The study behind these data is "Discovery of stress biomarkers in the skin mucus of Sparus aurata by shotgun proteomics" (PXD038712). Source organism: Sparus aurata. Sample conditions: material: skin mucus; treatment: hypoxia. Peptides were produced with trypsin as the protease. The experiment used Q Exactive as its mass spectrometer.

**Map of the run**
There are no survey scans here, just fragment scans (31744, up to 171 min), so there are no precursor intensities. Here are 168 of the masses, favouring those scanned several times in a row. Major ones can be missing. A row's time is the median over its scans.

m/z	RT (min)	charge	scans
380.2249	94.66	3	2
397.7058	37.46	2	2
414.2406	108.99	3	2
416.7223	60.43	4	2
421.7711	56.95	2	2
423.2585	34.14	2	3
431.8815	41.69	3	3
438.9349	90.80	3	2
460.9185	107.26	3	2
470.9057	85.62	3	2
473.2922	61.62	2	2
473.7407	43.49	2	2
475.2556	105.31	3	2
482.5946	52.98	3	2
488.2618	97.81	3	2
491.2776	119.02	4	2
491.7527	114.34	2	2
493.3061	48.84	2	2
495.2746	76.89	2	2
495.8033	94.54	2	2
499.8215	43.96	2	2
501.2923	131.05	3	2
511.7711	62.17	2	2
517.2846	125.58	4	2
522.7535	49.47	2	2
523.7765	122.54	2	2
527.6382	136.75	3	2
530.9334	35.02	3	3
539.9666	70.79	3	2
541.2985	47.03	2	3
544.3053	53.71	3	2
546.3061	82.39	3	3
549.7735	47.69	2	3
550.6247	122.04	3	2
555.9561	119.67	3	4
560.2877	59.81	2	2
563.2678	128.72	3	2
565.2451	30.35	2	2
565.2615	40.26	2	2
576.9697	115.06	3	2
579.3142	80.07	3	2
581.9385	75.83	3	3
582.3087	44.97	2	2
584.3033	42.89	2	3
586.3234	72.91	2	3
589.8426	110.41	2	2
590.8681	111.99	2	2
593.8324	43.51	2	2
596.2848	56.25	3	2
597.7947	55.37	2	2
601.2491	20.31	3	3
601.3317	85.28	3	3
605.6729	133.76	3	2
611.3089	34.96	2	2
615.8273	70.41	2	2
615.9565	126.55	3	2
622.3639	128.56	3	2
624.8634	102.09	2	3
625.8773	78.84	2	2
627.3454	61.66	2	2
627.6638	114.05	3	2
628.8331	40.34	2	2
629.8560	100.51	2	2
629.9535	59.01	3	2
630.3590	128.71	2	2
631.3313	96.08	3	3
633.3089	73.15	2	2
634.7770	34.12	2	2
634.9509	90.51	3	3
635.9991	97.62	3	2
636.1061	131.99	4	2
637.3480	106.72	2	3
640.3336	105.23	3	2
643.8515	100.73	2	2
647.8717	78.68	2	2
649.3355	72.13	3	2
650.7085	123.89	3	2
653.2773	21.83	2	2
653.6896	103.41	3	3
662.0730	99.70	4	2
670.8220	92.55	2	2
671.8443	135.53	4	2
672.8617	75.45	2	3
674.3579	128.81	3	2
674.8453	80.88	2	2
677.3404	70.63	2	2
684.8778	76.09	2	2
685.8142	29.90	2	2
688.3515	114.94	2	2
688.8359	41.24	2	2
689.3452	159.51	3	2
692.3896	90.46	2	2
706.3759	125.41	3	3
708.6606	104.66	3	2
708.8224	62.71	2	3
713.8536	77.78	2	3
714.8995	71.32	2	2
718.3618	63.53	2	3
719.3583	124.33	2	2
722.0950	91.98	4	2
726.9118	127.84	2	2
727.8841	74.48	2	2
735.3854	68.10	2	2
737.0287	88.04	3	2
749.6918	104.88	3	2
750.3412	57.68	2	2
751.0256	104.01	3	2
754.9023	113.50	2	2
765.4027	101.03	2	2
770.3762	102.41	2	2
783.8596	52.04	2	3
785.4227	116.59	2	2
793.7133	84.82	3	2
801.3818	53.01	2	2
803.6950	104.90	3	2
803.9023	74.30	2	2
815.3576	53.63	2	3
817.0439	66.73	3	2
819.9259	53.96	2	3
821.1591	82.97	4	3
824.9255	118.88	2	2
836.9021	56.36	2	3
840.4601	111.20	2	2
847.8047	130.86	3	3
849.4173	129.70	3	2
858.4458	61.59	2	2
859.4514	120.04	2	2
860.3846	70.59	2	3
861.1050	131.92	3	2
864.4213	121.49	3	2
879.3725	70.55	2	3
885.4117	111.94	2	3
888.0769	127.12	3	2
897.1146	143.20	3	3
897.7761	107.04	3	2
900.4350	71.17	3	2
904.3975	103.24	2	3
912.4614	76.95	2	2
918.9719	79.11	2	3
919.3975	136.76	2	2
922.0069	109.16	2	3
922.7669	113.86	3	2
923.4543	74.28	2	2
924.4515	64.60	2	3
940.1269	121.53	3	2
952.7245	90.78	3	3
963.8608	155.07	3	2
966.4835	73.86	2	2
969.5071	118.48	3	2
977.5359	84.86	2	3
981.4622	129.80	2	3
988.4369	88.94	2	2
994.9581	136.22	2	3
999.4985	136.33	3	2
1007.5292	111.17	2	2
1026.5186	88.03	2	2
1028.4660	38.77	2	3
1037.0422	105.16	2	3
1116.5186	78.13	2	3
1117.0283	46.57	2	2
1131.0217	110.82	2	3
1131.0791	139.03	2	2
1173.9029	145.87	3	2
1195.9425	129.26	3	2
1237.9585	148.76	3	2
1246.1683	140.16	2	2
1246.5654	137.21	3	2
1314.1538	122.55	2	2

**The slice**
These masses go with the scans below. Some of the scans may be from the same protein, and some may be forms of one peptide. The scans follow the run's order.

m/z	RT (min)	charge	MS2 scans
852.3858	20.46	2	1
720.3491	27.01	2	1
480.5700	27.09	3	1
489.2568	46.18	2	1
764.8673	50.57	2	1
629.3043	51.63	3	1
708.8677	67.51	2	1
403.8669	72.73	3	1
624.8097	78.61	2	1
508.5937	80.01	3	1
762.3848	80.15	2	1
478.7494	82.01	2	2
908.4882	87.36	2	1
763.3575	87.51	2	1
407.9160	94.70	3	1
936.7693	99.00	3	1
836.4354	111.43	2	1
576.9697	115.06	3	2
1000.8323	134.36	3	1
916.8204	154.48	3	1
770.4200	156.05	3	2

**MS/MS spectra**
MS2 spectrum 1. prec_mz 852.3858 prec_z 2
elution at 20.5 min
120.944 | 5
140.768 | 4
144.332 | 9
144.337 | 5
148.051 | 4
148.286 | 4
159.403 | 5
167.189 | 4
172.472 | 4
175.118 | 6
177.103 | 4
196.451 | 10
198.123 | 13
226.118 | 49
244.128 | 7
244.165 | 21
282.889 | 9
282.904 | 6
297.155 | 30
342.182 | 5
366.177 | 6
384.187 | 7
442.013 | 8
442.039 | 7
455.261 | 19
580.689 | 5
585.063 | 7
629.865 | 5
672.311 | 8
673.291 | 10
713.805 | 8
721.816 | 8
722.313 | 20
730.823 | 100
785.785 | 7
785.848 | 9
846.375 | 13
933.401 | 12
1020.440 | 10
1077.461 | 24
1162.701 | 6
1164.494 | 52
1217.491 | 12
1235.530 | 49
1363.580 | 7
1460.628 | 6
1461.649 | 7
Putative peptide: SGVPQASGSSSSGC(cam)PNPK
Certainty: high, 99%
From: [tau protein] kinase (GSK3A, A0A671TLC0)
Peak assignments:
730.82 y15^2+
1164.49 y12
226.12 b3-H2O
1235.53 y13
297.16 internal PQA
1077.46 y11
244.17 y2
722.31 y15-NH3^2+
455.26 y4
846.38 y8
933.40 y9
673.29 y14-H2O^2+
1020.44 y10
721.82 y15-H2O^2+
672.31 y6
384.19 internal PQAS
1363.58 y14
244.13 b3

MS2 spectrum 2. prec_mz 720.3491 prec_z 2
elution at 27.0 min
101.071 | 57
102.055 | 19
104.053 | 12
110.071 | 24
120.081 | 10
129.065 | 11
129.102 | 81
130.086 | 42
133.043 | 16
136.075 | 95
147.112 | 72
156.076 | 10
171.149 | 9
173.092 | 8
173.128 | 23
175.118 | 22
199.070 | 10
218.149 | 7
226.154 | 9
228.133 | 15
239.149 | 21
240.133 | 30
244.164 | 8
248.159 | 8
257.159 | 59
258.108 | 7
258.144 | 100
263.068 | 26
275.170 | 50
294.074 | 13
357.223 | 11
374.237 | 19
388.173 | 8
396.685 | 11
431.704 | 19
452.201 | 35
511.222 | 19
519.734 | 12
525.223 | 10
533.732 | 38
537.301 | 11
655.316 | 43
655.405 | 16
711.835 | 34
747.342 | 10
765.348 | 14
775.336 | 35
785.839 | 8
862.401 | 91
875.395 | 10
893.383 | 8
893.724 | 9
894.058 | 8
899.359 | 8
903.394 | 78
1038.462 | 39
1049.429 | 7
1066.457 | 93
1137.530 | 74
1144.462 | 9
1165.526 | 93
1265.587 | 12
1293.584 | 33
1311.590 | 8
Putative peptide: SLREC(cam)EQYVQK
Certainty: high, 99%
From: cAMP-dependent protein kinase type I-alpha regulatory subunit (PRKAR1A, A0A671TZ19)
Peak assignments:
258.14 y2-NH3
136.08 Imm-Y
1165.53 b9
1066.46 b8
129.10 y1-H2O
903.39 b7
1137.53 a9
147.11 y1
257.16 y2-H2O
101.07 Imm-Q
275.17 y2
130.09 y1-NH3
1038.46 a8
533.73 b8^2+
775.34 b6
452.20 b7^2+
711.84 prec-NH3^2+
1293.58 b10
173.13 a2
374.24 y3
102.06 Imm-E
133.04 Imm-C(cam)
228.13 internal VQ
1265.59 a10
357.22 b3
537.30 y4
525.22 b8-NH3^2+
875.40 a7
747.34 a6
388.17 b6^2+
258.11 internal EQ
1049.43 b8-NH3

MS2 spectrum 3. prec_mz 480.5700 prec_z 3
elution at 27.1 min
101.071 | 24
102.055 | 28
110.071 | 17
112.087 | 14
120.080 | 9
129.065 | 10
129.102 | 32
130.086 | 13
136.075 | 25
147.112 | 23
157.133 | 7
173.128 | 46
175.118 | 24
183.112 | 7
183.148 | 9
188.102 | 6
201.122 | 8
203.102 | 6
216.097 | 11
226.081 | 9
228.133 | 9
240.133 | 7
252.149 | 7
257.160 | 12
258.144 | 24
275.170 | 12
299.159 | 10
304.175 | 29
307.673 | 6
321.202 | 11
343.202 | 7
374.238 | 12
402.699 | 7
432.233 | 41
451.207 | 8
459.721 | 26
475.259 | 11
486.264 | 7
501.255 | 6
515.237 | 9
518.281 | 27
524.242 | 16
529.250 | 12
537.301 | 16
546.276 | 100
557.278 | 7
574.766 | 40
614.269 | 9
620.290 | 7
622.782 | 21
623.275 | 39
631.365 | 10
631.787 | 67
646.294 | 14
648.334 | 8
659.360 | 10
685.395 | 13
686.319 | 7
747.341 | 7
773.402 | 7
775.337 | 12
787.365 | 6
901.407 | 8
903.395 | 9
Same neutral mass as scan 2, at another charge and at about the same time. The peaks in common include that scan's b6, b7, y1, y2, y3 and y4.
Putative peptide: SLREC(cam)EQYVQK
Certainty: high, 99%
From: cAMP-dependent protein kinase type I-alpha regulatory subunit (PRKAR1A, A0A671TZ19)
Peak assignments:
173.13 a2
129.10 y1-H2O
102.06 Imm-E
136.08 Imm-Y
258.14 y2-NH3
101.07 Imm-Q
147.11 y1
537.30 y4
112.09 Imm-R-NH3
646.29 b5
130.09 y1-NH3
257.16 y2-H2O
275.17 y2
775.34 b6
374.24 y3
903.40 b7
648.33 y5-NH3
201.12 b2
747.34 a6
486.26 b4
620.29 y9^2+
183.11 b2-H2O
Likely also present: RFQNINTENTEENRR (4+), giving y1 175.12, b2 304.18, b3 432.23, b4 546.28, b5 659.36, b6 773.40

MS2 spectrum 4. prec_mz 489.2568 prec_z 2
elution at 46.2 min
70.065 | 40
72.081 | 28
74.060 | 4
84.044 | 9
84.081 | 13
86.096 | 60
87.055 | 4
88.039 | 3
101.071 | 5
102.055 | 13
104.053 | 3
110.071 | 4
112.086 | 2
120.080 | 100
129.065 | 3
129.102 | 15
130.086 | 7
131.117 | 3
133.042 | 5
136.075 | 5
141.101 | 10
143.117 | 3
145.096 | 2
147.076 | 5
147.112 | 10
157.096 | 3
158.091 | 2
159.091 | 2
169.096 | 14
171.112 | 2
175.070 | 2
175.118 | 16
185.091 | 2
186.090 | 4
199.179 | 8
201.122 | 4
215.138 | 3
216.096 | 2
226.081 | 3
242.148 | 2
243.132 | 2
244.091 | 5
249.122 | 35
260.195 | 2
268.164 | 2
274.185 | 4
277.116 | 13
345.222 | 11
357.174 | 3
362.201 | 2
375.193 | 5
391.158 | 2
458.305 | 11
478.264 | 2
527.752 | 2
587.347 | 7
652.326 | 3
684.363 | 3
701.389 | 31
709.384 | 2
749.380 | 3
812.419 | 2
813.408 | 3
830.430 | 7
Putative peptide: FENELAVR
Certainty: high, 99%
From: Keratin 97 (LOC115578798, A0A671TRP5) (or a close relative)
Peak assignments:
120.08 Imm-F
86.10 Imm-L/I
249.12 a2
701.39 y6
72.08 Imm-V
175.12 y1
277.12 b2
102.06 Imm-E
458.31 y4
345.22 y3
84.04 Imm-E-H2O
830.43 y7
587.35 y5
244.09 internal EN
87.06 Imm-N
274.19 y2
143.12 internal AV-CO
215.14 internal EL-CO
813.41 y7-NH3
226.08 internal EN-H2O
684.36 y6-NH3
357.17 internal NEL
243.13 internal EL
112.09 Imm-R-NH3
158.09 y1-NH3
216.10 internal EN-CO
171.11 internal AV
391.16 b3
812.42 y7-H2O

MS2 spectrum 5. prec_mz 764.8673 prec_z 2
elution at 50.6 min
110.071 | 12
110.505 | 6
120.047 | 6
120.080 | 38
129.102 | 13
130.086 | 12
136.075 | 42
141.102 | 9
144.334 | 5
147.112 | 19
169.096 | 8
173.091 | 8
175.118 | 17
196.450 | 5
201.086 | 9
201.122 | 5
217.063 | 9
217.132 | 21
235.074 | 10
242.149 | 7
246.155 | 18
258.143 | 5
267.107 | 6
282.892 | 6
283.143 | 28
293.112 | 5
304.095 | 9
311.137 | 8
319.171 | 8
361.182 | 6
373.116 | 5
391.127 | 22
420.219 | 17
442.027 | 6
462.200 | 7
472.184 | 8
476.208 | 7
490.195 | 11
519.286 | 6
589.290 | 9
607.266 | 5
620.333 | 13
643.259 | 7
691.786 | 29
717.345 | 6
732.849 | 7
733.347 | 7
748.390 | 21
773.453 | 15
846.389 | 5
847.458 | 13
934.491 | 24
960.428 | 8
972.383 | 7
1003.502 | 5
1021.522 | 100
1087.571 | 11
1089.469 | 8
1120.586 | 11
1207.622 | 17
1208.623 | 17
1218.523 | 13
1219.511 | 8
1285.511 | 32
Putative peptide: SSM(ox)SVSSVQTVTGSR
Certainty: high, 99%
From: Keratin 97 (LOC115578798, A0A671TRP5) (or a close relative)
Peak assignments:
1021.52 y10
934.49 y9
391.13 b4-H2O
748.39 y7
175.12 y1
1208.62 y12 iso1
420.22 y4
1207.62 y12
847.46 y8
620.33 y6
1120.59 y11
490.20 b5-H2O
304.10 b3-H2O
319.17 y3
519.29 y5
258.14 internal VTG
Likely also present: FYEENEQLDDAR (2+), giving y2 246.16, b2 311.14, y3 361.18, y4 476.21, y5 589.29, y6 717.35, y7 846.39, y8 960.43, y9 1089.47, y10 1218.52

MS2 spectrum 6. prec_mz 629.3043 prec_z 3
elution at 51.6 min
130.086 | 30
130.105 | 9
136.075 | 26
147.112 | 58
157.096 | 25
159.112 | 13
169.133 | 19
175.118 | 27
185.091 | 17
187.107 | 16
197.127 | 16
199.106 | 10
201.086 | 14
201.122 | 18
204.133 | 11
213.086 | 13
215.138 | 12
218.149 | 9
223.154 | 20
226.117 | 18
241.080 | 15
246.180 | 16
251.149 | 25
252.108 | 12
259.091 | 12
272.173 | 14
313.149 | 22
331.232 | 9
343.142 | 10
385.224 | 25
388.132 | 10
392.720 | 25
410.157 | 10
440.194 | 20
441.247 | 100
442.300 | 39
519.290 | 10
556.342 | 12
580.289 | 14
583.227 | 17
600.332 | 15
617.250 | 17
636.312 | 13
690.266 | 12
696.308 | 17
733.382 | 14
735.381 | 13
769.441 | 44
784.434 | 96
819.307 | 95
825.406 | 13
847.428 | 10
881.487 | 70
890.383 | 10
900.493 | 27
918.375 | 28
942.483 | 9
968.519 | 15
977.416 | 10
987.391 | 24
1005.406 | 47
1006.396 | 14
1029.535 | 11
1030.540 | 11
Putative peptide: SDSRDEEVSPPMNPVVK
Certainty: high, 99%
From: cAMP-dependent protein kinase type I-alpha regulatory subunit (PRKAR1A, A0A671TZ19)
Peak assignments:
441.25 y8^2+
784.43 y7
819.31 b7
881.49 y8
147.11 y1
1005.41 b9
442.30 y4
130.09 y1-NH3
918.38 b8
157.10 internal SP-CO
392.72 y7^2+
987.39 b9-H2O
440.19 internal PPMN
169.13 internal PV-CO
185.09 internal SP
197.13 internal PV
187.11 internal VS
246.18 y2
968.52 y9
241.08 internal EE-H2O
159.11 internal VS-CO
636.31 internal PPMNPV
259.09 internal EE
690.27 b6
556.34 y5
343.14 internal PMN
890.38 a8
977.42 a9
410.16 b7^2+

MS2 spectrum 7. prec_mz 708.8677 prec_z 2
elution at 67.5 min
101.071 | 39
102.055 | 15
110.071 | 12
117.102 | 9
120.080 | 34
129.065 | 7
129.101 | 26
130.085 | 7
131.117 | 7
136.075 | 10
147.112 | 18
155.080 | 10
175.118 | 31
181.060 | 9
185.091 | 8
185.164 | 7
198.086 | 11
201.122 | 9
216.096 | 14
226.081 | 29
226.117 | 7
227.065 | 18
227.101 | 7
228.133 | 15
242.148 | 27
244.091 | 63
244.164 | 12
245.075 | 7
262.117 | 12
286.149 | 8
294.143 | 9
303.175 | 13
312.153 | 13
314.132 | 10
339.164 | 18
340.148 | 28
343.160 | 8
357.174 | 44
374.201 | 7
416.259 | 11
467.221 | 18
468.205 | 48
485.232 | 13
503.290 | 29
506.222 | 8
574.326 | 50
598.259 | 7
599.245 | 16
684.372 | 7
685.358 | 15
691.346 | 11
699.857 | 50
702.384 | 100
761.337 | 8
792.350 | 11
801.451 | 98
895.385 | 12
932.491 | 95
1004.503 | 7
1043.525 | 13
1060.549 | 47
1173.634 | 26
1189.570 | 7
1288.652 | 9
Putative peptide: QDLQMVQASIQR
Certainty: high, 99%
From: ATPase H+ transporting V1 subunit E1b (atp6v1e1b, A0A671VVI6)
Peak assignments:
702.38 y6
801.45 y7
932.49 y8
244.09 b2
699.86 prec-H2O^2+
574.33 y5
468.21 b4-NH3
1060.55 y9
357.17 b3
101.07 a1
175.12 y1
503.29 y4
226.08 b2-H2O
340.15 b3-NH3
242.15 internal LQ
1173.63 y10
339.16 b3-H2O
227.07 b2-NH3
467.22 b4-H2O
599.25 b5-NH3
685.36 y6-NH3
228.13 internal VQ
216.10 a2
1043.53 y9-NH3
485.23 b4
303.18 y2
416.26 y3
201.12 internal SI
1288.65 y11
286.15 y2-NH3
598.26 b5-H2O
684.37 y6-H2O

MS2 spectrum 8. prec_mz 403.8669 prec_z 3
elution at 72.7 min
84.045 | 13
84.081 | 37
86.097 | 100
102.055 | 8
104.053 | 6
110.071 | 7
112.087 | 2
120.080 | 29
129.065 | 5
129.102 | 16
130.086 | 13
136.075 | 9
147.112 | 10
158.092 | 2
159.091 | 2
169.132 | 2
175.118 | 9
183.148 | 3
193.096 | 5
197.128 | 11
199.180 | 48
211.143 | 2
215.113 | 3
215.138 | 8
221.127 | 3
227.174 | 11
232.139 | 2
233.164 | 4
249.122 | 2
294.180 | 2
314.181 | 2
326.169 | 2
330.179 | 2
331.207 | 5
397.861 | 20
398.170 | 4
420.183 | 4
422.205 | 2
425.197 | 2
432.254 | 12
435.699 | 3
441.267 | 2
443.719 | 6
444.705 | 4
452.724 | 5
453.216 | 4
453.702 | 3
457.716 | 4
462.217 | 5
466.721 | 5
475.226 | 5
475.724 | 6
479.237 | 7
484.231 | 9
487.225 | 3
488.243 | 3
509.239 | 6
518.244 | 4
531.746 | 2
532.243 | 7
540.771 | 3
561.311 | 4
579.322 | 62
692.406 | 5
Putative peptide: ELEVLM(ox)MSNK
Certainty: medium, 75%
Alternatives: ELEVLMM(ox)SNK - very low, 10%
These differ only in where the modification sits.
From: 60S ribosomal protein L32 (rpl32, A0A671Y5Y9)
Peak assignments for the first candidate:
86.10 Imm-L/I
84.08 Imm-K-NH3
397.86 prec-H2O^3+
129.10 y1-H2O
84.05 Imm-E-H2O
130.09 y1-NH3
147.11 y1
484.23 y8^2+
215.14 a2
102.06 a1
479.24 y4
104.05 Imm-M
475.72 y8-NH3^2+
475.23 y8-H2O^2+
540.77 y9^2+
330.18 y3-H2O

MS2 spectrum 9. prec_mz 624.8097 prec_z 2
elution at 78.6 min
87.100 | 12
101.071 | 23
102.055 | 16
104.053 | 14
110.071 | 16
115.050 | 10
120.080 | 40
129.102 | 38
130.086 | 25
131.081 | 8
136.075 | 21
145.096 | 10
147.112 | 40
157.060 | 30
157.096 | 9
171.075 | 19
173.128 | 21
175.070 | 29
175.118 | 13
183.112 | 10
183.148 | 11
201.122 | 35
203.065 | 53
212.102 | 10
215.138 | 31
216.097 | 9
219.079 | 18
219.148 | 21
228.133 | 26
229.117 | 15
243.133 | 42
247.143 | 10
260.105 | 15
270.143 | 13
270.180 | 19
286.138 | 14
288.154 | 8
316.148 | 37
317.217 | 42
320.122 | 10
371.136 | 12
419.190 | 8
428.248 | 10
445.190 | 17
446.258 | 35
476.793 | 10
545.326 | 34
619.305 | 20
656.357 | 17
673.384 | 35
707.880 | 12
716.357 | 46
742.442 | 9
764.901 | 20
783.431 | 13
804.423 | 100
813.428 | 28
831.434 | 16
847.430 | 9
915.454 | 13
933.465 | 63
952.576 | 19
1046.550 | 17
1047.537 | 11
Putative peptide: SDLEMQVEGLK
Certainty: high, 99%
From: Keratin 97 (LOC115578798, A0A671TRP5) (or a close relative)
Peak assignments:
804.42 y7
933.47 y8
203.07 b2
317.22 y3
243.13 internal LE
147.11 y1
129.10 y1-H2O
316.15 b3
201.12 internal DL-CO
673.38 y6
446.26 y4
545.33 y5
215.14 internal LE-CO
175.07 a2
228.13 internal QV
130.09 y1-NH3
101.07 Imm-Q
656.36 y6-NH3
1046.55 y9
445.19 b4
102.06 Imm-E
229.12 internal DL
260.11 internal MQ
104.05 Imm-M
286.14 internal VEG
915.45 y8-H2O
428.25 y4-H2O
288.15 a3

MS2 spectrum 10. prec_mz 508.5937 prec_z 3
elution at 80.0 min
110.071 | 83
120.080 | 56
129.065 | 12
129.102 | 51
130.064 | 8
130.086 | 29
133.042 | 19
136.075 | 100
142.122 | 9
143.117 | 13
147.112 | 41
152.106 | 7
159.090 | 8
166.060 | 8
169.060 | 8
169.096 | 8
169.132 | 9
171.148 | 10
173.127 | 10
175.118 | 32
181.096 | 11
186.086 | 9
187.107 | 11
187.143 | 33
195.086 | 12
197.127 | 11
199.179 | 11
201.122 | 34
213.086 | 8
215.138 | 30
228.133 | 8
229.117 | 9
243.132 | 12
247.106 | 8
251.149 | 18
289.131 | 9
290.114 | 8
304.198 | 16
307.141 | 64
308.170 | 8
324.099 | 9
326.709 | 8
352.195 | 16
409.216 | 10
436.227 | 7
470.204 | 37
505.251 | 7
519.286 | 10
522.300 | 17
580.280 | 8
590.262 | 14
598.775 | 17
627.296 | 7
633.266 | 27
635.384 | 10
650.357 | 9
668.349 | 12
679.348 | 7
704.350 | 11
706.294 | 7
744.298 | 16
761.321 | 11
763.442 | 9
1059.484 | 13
Putative peptide: LTLHGLQQYYC(cam)K
Certainty: high, 99%
From: a variant or close relative of RNA helicase (DDX39A, A0A671YEA2)
Peak assignments:
136.08 Imm-Y
110.07 Imm-H
307.14 y2
129.10 y1-H2O
147.11 y1
470.20 y3
187.14 a2
215.14 b2
130.09 y1-NH3
633.27 y4
133.04 Imm-C(cam)
251.15 internal LH
522.30 b5
598.78 y9^2+
352.20 internal TLH
744.30 y5-NH3
590.26 y9-NH3^2+
1059.48 y8
195.09 internal HG
197.13 b2-H2O
761.32 y5
409.22 internal TLHG
635.38 b6
763.44 b7
324.10 internal YC(cam)
289.13 y2-H2O
308.17 internal LHG
290.11 y2-NH3
436.23 internal HGLQ

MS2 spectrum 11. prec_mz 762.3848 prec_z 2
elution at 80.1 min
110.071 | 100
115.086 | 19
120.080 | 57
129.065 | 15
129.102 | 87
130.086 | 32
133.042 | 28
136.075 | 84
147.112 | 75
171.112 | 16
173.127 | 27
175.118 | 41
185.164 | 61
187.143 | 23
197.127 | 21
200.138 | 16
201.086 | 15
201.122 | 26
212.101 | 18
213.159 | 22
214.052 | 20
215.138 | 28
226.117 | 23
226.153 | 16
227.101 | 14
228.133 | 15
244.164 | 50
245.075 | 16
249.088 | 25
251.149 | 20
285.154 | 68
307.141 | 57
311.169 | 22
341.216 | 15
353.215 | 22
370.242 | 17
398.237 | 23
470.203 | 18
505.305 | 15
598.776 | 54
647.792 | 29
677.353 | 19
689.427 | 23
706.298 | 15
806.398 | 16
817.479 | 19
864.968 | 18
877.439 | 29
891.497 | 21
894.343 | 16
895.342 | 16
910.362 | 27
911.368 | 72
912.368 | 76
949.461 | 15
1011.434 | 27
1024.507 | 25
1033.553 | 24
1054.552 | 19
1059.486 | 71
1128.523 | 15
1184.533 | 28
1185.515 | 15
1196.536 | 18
Same neutral mass as scan 10, at another charge and at about the same time. Recurring here: scan 10's b2, y1, y2, y3, y8 and y9^2+.
Putative peptide: LTLHGLQQYYC(cam)K
Certainty: high, 99%
From: a variant or close relative of RNA helicase (DDX39A, A0A671YEA2)
Peak assignments:
110.07 Imm-H
129.10 y1-H2O
136.08 Imm-Y
147.11 y1
1059.49 y8
307.14 y2
598.78 y9^2+
130.09 y1-NH3
215.14 b2
133.04 Imm-C(cam)
187.14 a2
891.50 b8
197.13 b2-H2O
1054.55 b9
470.20 y3
1196.54 y9
Likely also present: VIQC(cam)FAETGQFPK (2+), giving b2 213.16, y2 244.16, b3 341.22, y6 677.35, y7 806.40, y8 877.44, y9 1024.51, y10 1184.53

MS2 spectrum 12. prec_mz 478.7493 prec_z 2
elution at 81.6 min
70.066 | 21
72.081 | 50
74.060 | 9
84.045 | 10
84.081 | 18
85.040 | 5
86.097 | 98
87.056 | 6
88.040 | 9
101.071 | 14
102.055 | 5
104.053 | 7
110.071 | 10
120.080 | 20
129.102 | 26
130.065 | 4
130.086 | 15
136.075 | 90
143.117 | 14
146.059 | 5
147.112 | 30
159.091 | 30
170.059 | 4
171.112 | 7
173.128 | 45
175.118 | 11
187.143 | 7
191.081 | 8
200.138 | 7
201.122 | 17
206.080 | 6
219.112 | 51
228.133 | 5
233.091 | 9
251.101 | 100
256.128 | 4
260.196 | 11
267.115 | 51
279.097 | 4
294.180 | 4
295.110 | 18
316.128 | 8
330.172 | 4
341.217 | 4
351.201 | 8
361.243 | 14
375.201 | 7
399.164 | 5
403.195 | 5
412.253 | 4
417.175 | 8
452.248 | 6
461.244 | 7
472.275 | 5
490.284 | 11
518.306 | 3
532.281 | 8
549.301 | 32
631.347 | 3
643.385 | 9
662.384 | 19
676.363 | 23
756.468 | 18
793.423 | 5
Putative peptide: YMLPTGFK
Certainty: high, 99%
From: 60S ribosomal protein L32 (rpl32, A0A671Y5Y9)
Peak assignments:
86.10 Imm-L/I
136.08 Imm-Y
267.12 a2
549.30 y5
147.11 y1
129.10 y1-H2O
70.07 Imm-P
120.08 Imm-F
662.38 y6
295.11 b2
84.08 Imm-K-NH3
130.09 y1-NH3
74.06 Imm-T
351.20 y3
104.05 Imm-M
452.25 y4
793.42 y7
403.20 internal PTGF
294.18 y2
256.13 internal PTG

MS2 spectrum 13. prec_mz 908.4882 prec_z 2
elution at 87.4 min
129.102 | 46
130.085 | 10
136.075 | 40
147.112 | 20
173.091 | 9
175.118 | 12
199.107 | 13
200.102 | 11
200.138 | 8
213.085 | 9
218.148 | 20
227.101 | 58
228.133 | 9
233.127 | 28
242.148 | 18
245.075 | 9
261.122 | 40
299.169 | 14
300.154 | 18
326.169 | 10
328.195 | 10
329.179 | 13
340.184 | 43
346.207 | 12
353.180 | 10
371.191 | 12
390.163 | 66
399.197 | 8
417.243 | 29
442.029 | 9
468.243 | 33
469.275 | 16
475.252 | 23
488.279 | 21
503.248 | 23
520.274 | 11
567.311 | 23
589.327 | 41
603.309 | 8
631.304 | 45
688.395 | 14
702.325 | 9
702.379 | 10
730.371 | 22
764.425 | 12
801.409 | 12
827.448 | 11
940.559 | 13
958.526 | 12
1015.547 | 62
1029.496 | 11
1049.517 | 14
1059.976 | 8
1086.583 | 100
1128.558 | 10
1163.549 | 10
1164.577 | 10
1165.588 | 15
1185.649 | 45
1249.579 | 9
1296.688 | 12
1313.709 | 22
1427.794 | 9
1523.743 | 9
Putative peptide: YPELQVAGGNVVTAAQAK
Certainty: fairly high, 90%
From: Inosine-5'-monophosphate dehydrogenase (IMPDH, A0A671VQF1)
Peak assignments:
1086.58 y12
390.16 b3
1015.55 y11
227.10 internal PE
129.10 y1-H2O
1185.65 y13
631.30 b5
340.18 internal PEL
589.33 y6
136.08 Imm-Y
261.12 b2
468.24 internal PELQ
417.24 y4
233.13 a2
503.25 b4
475.25 a4
567.31 internal PELQV
730.37 b6
1313.71 y14
488.28 y5
218.15 y2
147.11 y1
242.15 internal LQ
688.40 y7
299.17 internal QVA
199.11 internal PE-CO
329.18 y3-NH3
371.19 internal ELQ
801.41 b7
958.53 y10
346.21 y3
1296.69 y14-NH3
200.10 internal AQ
1029.50 b10
353.18 internal ELQ-H2O
328.20 y3-H2O
702.38 a6
1128.56 b11
130.09 y1-NH3
173.09 internal TA
228.13 internal QV
200.14 y2-H2O
603.31 a5

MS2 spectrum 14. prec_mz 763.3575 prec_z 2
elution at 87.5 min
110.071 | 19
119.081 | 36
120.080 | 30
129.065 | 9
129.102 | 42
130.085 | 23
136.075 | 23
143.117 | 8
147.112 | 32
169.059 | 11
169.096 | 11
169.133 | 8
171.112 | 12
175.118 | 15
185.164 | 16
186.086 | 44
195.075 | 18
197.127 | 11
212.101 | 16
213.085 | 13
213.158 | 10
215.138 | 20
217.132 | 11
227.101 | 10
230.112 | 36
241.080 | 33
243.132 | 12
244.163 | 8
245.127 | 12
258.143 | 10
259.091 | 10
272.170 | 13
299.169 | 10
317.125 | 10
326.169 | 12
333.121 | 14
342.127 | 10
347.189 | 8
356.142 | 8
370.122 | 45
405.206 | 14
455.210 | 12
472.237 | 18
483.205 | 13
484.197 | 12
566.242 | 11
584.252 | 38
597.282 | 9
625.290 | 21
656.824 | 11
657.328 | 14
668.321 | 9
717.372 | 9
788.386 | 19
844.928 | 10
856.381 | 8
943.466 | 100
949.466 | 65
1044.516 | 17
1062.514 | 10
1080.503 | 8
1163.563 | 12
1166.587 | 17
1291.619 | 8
Putative peptide: GQM(ox)LMPNIGYGSNK
Certainty: fairly high, 85%
Alternatives: GQMLM(ox)PNIGYGSNK - very low, 15%
These differ only in where the modification sits.
From: 60S ribosomal protein L32 (rpl32, A0A671Y5Y9)
Peak assignments for the first candidate:
949.47 y9
186.09 b2
129.10 y1-H2O
147.11 y1
136.08 Imm-Y
130.09 y1-NH3
625.29 y6
405.21 y4
333.12 b3
169.06 b2-NH3
1080.50 y10

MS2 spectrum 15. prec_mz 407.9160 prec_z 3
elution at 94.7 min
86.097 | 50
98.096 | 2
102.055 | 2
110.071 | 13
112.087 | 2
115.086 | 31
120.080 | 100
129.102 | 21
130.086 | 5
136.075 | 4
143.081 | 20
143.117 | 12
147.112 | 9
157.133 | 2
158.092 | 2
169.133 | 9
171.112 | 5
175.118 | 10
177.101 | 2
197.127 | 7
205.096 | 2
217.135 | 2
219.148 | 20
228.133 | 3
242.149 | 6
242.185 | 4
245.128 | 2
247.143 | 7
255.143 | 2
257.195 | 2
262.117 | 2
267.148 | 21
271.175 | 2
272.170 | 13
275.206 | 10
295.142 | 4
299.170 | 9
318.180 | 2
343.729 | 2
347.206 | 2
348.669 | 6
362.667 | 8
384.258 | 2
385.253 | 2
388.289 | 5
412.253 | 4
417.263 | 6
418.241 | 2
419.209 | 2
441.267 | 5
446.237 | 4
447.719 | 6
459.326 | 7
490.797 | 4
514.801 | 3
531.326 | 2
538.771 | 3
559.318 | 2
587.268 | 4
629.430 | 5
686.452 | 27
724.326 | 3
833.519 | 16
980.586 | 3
Putative peptide: AAVFFGGLAIKK
Certainty: high, 99%
From: RNA helicase (DDX39A, A0A671YEA2)
Peak assignments:
120.08 Imm-F
86.10 Imm-L/I
115.09 a2
686.45 y7
129.10 y1-H2O
267.15 internal FF-CO
219.15 internal VF-CO
143.08 b2
833.52 y8
143.12 internal AV-CO
275.21 y2
299.17 internal GGLA
147.11 y1
247.14 internal VF
459.33 y4
417.26 y8^2+
242.15 b3
130.09 y1-NH3
171.11 internal AV
629.43 y6
388.29 y3
490.80 y9^2+
242.19 internal IK
295.14 internal FF
980.59 y9
228.13 internal GGL
205.10 internal FG
343.73 y7^2+
262.12 internal FGG
257.20 y2-H2O
177.10 internal FG-CO
318.18 internal AVF

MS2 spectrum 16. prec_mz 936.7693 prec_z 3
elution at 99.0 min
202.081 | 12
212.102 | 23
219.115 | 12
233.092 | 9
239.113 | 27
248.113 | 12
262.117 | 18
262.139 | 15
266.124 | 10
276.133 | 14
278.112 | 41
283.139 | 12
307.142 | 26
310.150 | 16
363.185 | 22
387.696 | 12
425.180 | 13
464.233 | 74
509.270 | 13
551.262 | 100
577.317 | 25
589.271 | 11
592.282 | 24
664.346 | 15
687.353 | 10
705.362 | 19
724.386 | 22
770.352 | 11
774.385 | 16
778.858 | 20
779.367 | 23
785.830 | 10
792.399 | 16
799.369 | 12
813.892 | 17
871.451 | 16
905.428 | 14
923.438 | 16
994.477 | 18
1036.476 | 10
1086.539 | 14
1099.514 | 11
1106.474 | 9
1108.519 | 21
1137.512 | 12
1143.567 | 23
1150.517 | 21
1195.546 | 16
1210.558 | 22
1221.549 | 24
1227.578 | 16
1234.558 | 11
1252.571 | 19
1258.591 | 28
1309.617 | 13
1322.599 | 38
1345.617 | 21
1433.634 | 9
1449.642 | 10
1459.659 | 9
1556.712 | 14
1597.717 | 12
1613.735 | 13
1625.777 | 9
Putative peptide: HTAPGQLSMANSGPNSN(deam)GSQFFITTDK
Certainty: high, 98%
From: Peptidyl-prolyl cis-trans isomerase E (PPIE, A0A671WE47)
Peak assignments:
1322.60 b26-H2O^2+
1258.59 y11
239.11 b2
577.32 y5
592.28 b6
1143.57 y10
212.10 internal PN
779.37 y14^2+ iso1
724.39 y6
363.19 y3
1108.52 b11
1345.62 y12
778.86 y14^2+
705.36 b7
1252.57 b13
994.48 b10
310.15 b3
792.40 b8
871.45 y7
774.39 b8-H2O
1195.55 b12
923.44 b9
262.14 y2
905.43 b9-H2O
1556.71 y14
276.13 internal QF
1086.54 y9
1613.74 y15
509.27 internal FFIT
387.70 b8-H2O^2+
202.08 internal NS
283.14 internal PGQ
1234.56 b13-H2O
770.35 y14-NH3^2+
589.27 b12-H2O^2+
687.35 b7-H2O
1459.66 y13

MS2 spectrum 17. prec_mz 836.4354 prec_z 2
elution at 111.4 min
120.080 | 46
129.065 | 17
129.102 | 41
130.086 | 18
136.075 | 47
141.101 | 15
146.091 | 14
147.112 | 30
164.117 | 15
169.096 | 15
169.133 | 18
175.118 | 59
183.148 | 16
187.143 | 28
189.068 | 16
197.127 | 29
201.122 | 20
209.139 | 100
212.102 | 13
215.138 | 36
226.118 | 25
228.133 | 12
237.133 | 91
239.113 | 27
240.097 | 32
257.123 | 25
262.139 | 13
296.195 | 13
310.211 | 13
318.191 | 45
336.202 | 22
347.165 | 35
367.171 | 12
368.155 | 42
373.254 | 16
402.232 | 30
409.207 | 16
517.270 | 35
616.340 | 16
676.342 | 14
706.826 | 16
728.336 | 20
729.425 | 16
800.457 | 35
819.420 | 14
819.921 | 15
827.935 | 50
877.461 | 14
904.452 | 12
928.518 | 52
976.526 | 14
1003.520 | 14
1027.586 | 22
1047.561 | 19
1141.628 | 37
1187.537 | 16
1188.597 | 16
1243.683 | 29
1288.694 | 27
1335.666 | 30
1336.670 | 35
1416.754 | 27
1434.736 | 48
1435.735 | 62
Putative peptide: HVVFGDLVEGMDVVR
Certainty: fairly high, 90%
From: Peptidyl-prolyl cis-trans isomerase E (PPIE, A0A671WE47)
Peak assignments:
209.14 a2
237.13 b2
175.12 y1
120.08 Imm-F
318.19 b3-H2O
336.20 b3
373.25 y3
676.34 y6
904.45 y8

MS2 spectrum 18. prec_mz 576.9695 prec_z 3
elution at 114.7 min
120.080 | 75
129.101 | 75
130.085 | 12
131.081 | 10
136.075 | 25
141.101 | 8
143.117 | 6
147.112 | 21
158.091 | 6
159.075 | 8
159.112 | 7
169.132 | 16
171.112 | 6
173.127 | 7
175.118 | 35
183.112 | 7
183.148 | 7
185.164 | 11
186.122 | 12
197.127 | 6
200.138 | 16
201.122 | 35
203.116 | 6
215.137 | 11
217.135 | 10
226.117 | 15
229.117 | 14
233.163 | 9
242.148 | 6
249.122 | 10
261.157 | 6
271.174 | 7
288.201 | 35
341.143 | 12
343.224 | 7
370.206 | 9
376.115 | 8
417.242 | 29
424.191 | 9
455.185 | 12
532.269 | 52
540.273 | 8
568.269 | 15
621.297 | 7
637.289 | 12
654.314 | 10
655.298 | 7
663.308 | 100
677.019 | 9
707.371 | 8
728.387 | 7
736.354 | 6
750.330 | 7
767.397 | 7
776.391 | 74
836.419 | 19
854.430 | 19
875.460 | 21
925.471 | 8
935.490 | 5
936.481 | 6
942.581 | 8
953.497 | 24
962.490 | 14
Putative peptide: AKPQDNLSVIMDEIR
Certainty: high, 98%
From: Keratin 97 (LOC115578798, A0A671TRP5) (or a close relative)
Peak assignments:
663.31 y5
776.39 y6
532.27 y4
201.12 internal LS
175.12 y1
288.20 y2
417.24 y3
953.50 b9
875.46 y7
836.42 b8-H2O
854.43 b8
200.14 b2
568.27 internal PQDNL
226.12 internal PQ
962.49 y8
455.19 internal PQDN
341.14 internal PQD
637.29 b6-NH3
654.31 b6
376.12 internal MDE
540.27 b5
183.11 b2-NH3
271.17 y2-NH3
655.30 internal PQDNLS
767.40 b7
173.13 internal LS-CO
158.09 y1-NH3
935.49 b9-H2O

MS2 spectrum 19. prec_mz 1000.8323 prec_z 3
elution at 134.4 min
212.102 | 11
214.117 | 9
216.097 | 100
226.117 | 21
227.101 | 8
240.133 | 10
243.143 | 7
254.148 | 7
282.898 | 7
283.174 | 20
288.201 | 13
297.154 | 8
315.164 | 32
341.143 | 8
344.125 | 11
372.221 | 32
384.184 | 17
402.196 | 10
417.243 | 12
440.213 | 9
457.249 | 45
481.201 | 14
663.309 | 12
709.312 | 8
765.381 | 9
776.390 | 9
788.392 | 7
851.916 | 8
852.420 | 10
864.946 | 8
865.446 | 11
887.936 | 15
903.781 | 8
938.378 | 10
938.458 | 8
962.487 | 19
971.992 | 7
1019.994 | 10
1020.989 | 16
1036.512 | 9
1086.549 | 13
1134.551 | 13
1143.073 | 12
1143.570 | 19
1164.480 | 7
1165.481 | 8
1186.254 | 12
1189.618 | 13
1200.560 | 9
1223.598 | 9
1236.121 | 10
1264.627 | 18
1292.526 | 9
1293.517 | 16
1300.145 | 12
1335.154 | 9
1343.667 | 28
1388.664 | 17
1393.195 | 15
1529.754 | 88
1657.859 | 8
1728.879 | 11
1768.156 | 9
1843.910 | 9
Compared with scan 18, the neutral mass is about 1271.59 Da heavier. The peaks in common include scan 18's y2, y3, y5, y6 and y8.
Putative peptide: SQVSAGSVNVEVDAKPQDNLSVIMDEIR
Certainty: high, 99%
From: Keratin 97 (LOC115578798, A0A671TRP5) (or a close relative)
Peak assignments:
216.10 b2
1529.75 y13
315.16 b3
1343.67 y25^2+
226.12 internal PQ
962.49 y8
1143.57 y20^2+ iso1
1264.63 y23^2+
384.18 b4-H2O
1393.20 y26^2+
1134.55 y20-NH3^2+
1189.62 y10
288.20 y2
1300.15 y24^2+
1143.07 y20^2+
663.31 y5
417.24 y3
1728.88 y15
865.45 y15^2+ iso1
402.20 b4
1236.12 y22^2+
1019.99 b20^2+
765.38 y13^2+
776.39 y6
1036.51 y18^2+
1843.91 y16
214.12 internal VN
1335.15 y25-NH3^2+
864.95 y15^2+
1657.86 y14
297.15 b3-H2O
341.14 internal PQD
971.99 y17^2+

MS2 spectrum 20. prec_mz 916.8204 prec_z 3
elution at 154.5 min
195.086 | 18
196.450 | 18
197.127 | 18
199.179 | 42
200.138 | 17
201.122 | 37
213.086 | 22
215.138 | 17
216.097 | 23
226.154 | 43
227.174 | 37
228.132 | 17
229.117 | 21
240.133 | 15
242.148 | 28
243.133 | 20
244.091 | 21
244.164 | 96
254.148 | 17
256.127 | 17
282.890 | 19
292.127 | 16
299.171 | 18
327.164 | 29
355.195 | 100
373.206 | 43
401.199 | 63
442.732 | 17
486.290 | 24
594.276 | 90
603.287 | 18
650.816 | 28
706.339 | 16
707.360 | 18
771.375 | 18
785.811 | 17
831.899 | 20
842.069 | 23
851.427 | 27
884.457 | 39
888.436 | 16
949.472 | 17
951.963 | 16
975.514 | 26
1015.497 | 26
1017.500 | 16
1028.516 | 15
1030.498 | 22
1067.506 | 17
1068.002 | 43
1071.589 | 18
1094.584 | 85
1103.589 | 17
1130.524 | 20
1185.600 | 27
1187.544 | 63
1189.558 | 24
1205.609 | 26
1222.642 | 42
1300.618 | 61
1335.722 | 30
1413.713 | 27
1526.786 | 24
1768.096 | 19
Putative peptide: DPARYPALMDGLLLQGFYQLLEPK
Certainty: high, 99%
From: ATPase H+ transporting V1 subunit E1b (atp6v1e1b, A0A671VVI6)
Peak assignments:
355.20 y3-H2O
244.16 y2
594.28 b11^2+
1094.58 y9
1187.54 b11
1300.62 b12
226.15 y2-H2O
373.21 y3
1222.64 y10
199.18 internal LL-CO
884.46 b8
227.17 internal LL
1335.72 y11
650.82 b12^2+
242.15 internal LQ
1413.71 b13
1205.61 y10-NH3
1015.50 b9
486.29 y4
1526.79 b14
213.09 b2
1130.52 b10
243.13 internal LE
707.36 b13^2+
771.38 b7
299.17 internal LQG
603.29 b5
215.14 internal LE-CO
256.13 a3
442.73 b8^2+
292.13 internal YQ

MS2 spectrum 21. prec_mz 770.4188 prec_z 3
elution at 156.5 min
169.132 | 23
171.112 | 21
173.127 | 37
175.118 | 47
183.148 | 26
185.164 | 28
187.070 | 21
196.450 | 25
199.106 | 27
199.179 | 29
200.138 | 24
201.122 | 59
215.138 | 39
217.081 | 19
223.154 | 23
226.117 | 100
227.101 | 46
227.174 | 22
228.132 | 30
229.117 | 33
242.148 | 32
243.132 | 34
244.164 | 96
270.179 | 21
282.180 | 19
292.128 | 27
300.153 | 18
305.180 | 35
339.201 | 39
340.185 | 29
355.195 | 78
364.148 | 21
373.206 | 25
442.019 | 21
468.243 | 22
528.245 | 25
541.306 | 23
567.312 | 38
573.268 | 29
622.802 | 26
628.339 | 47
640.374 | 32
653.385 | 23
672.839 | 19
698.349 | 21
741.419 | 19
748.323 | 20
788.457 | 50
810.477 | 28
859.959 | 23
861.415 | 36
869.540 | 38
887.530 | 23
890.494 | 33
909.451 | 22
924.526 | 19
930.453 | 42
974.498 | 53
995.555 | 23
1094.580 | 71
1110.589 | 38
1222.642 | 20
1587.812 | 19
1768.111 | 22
Compared with scan 20, the neutral mass is about 439.20 Da lighter. Shared peaks include that scan's y2, y3, y9 and y10. Moved by the same mass: scan 20's b11 to 748.32 (b7 here), b12 to 861.42 (b8 here), b13 to 974.50 (b9 here).
Putative peptide: YPALMDGLLLQGFYQLLEPK
Certainty: fairly high, 90%
From: ATPase H+ transporting V1 subunit E1b (atp6v1e1b, A0A671VVI6)
Peak assignments:
244.16 y2
355.20 y3-H2O
1094.58 y9
974.50 b9
861.42 b8
890.49 y7
340.19 internal LEP
373.21 y3
528.25 internal PALMD
1222.64 y10
748.32 b7
282.18 internal PAL

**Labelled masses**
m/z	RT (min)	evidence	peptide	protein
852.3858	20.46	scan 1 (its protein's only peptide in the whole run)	SGVPQASGSSSSGC(cam)PNPK	GSK3A (rests on one peptide)
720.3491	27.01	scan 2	SLREC(cam)EQYVQK	PRKAR1A
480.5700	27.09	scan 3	SLREC(cam)EQYVQK	PRKAR1A
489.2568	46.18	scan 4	FENELAVR	Keratin 97 (A0A671TRP5) (or a close relative)
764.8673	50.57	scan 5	SSM(ox)SVSSVQTVTGSR	Keratin 97 (A0A671TRP5) (or a close relative)
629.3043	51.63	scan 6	SDSRDEEVSPPMNPVVK	PRKAR1A
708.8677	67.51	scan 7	QDLQMVQASIQR	atp6v1e1b
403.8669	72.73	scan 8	ELEVLM(ox)MSNK (site uncertain)	rpl32
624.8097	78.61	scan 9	SDLEMQVEGLK	Keratin 97 (A0A671TRP5) (or a close relative)
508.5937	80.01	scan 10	LTLHGLQQYYC(cam)K	a variant or close relative of DDX39A
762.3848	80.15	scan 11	LTLHGLQQYYC(cam)K	a variant or close relative of DDX39A
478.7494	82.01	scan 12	YMLPTGFK	rpl32
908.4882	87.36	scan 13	YPELQVAGGNVVTAAQAK	IMPDH
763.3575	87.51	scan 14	GQM(ox)LMPNIGYGSNK (site uncertain)	rpl32
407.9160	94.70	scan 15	AAVFFGGLAIKK	DDX39A
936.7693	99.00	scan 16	HTAPGQLSMANSGPNSN(deam)GSQFFITTDK	PPIE
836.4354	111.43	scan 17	HVVFGDLVEGMDVVR	PPIE
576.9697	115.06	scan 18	AKPQDNLSVIMDEIR	Keratin 97 (A0A671TRP5) (or a close relative)
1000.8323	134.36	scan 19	SQVSAGSVNVEVDAKPQDNLSVIMDEIR	Keratin 97 (A0A671TRP5) (or a close relative)
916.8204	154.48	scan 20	DPARYPALMDGLLLQGFYQLLEPK	atp6v1e1b
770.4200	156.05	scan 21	YPALMDGLLLQGFYQLLEPK	atp6v1e1b

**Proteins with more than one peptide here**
- Scans 2, 3 and 6: 2 peptides of cAMP-dependent protein kinase type I-alpha regulatory subunit (PRKAR1A, A0A671TZ19). These scans cover residues 50-60 and 112-128 of its 417 residues.
- Scans 4, 5, 9, 18 and 19: 5 peptides of Keratin 97 (LOC115578798, A0A671TRP5). These scans cover residues 7-21, 156-163, 185-195 and 214-241 of its 430 residues.
- Scans 7, 20 and 21: 3 peptides of ATPase H+ transporting V1 subunit E1b (atp6v1e1b, A0A671VVI6). These scans cover residues 148-171 and 179-190 of its 266 residues.
- Scans 8, 12 and 14: 3 peptides of 60S ribosomal protein L32 (rpl32, A0A671Y5Y9). These scans cover residues 51-64, 68-75 and 84-93 of its 135 residues.
- Scans 10, 11 and 15: 2 peptides of RNA helicase (DDX39A, A0A671YEA2) or of its close relatives.
- Scans 16 and 17: 2 peptides of Peptidyl-prolyl cis-trans isomerase E (PPIE, A0A671WE47). These scans cover residues 229-255 and 263-277 of its 302 residues.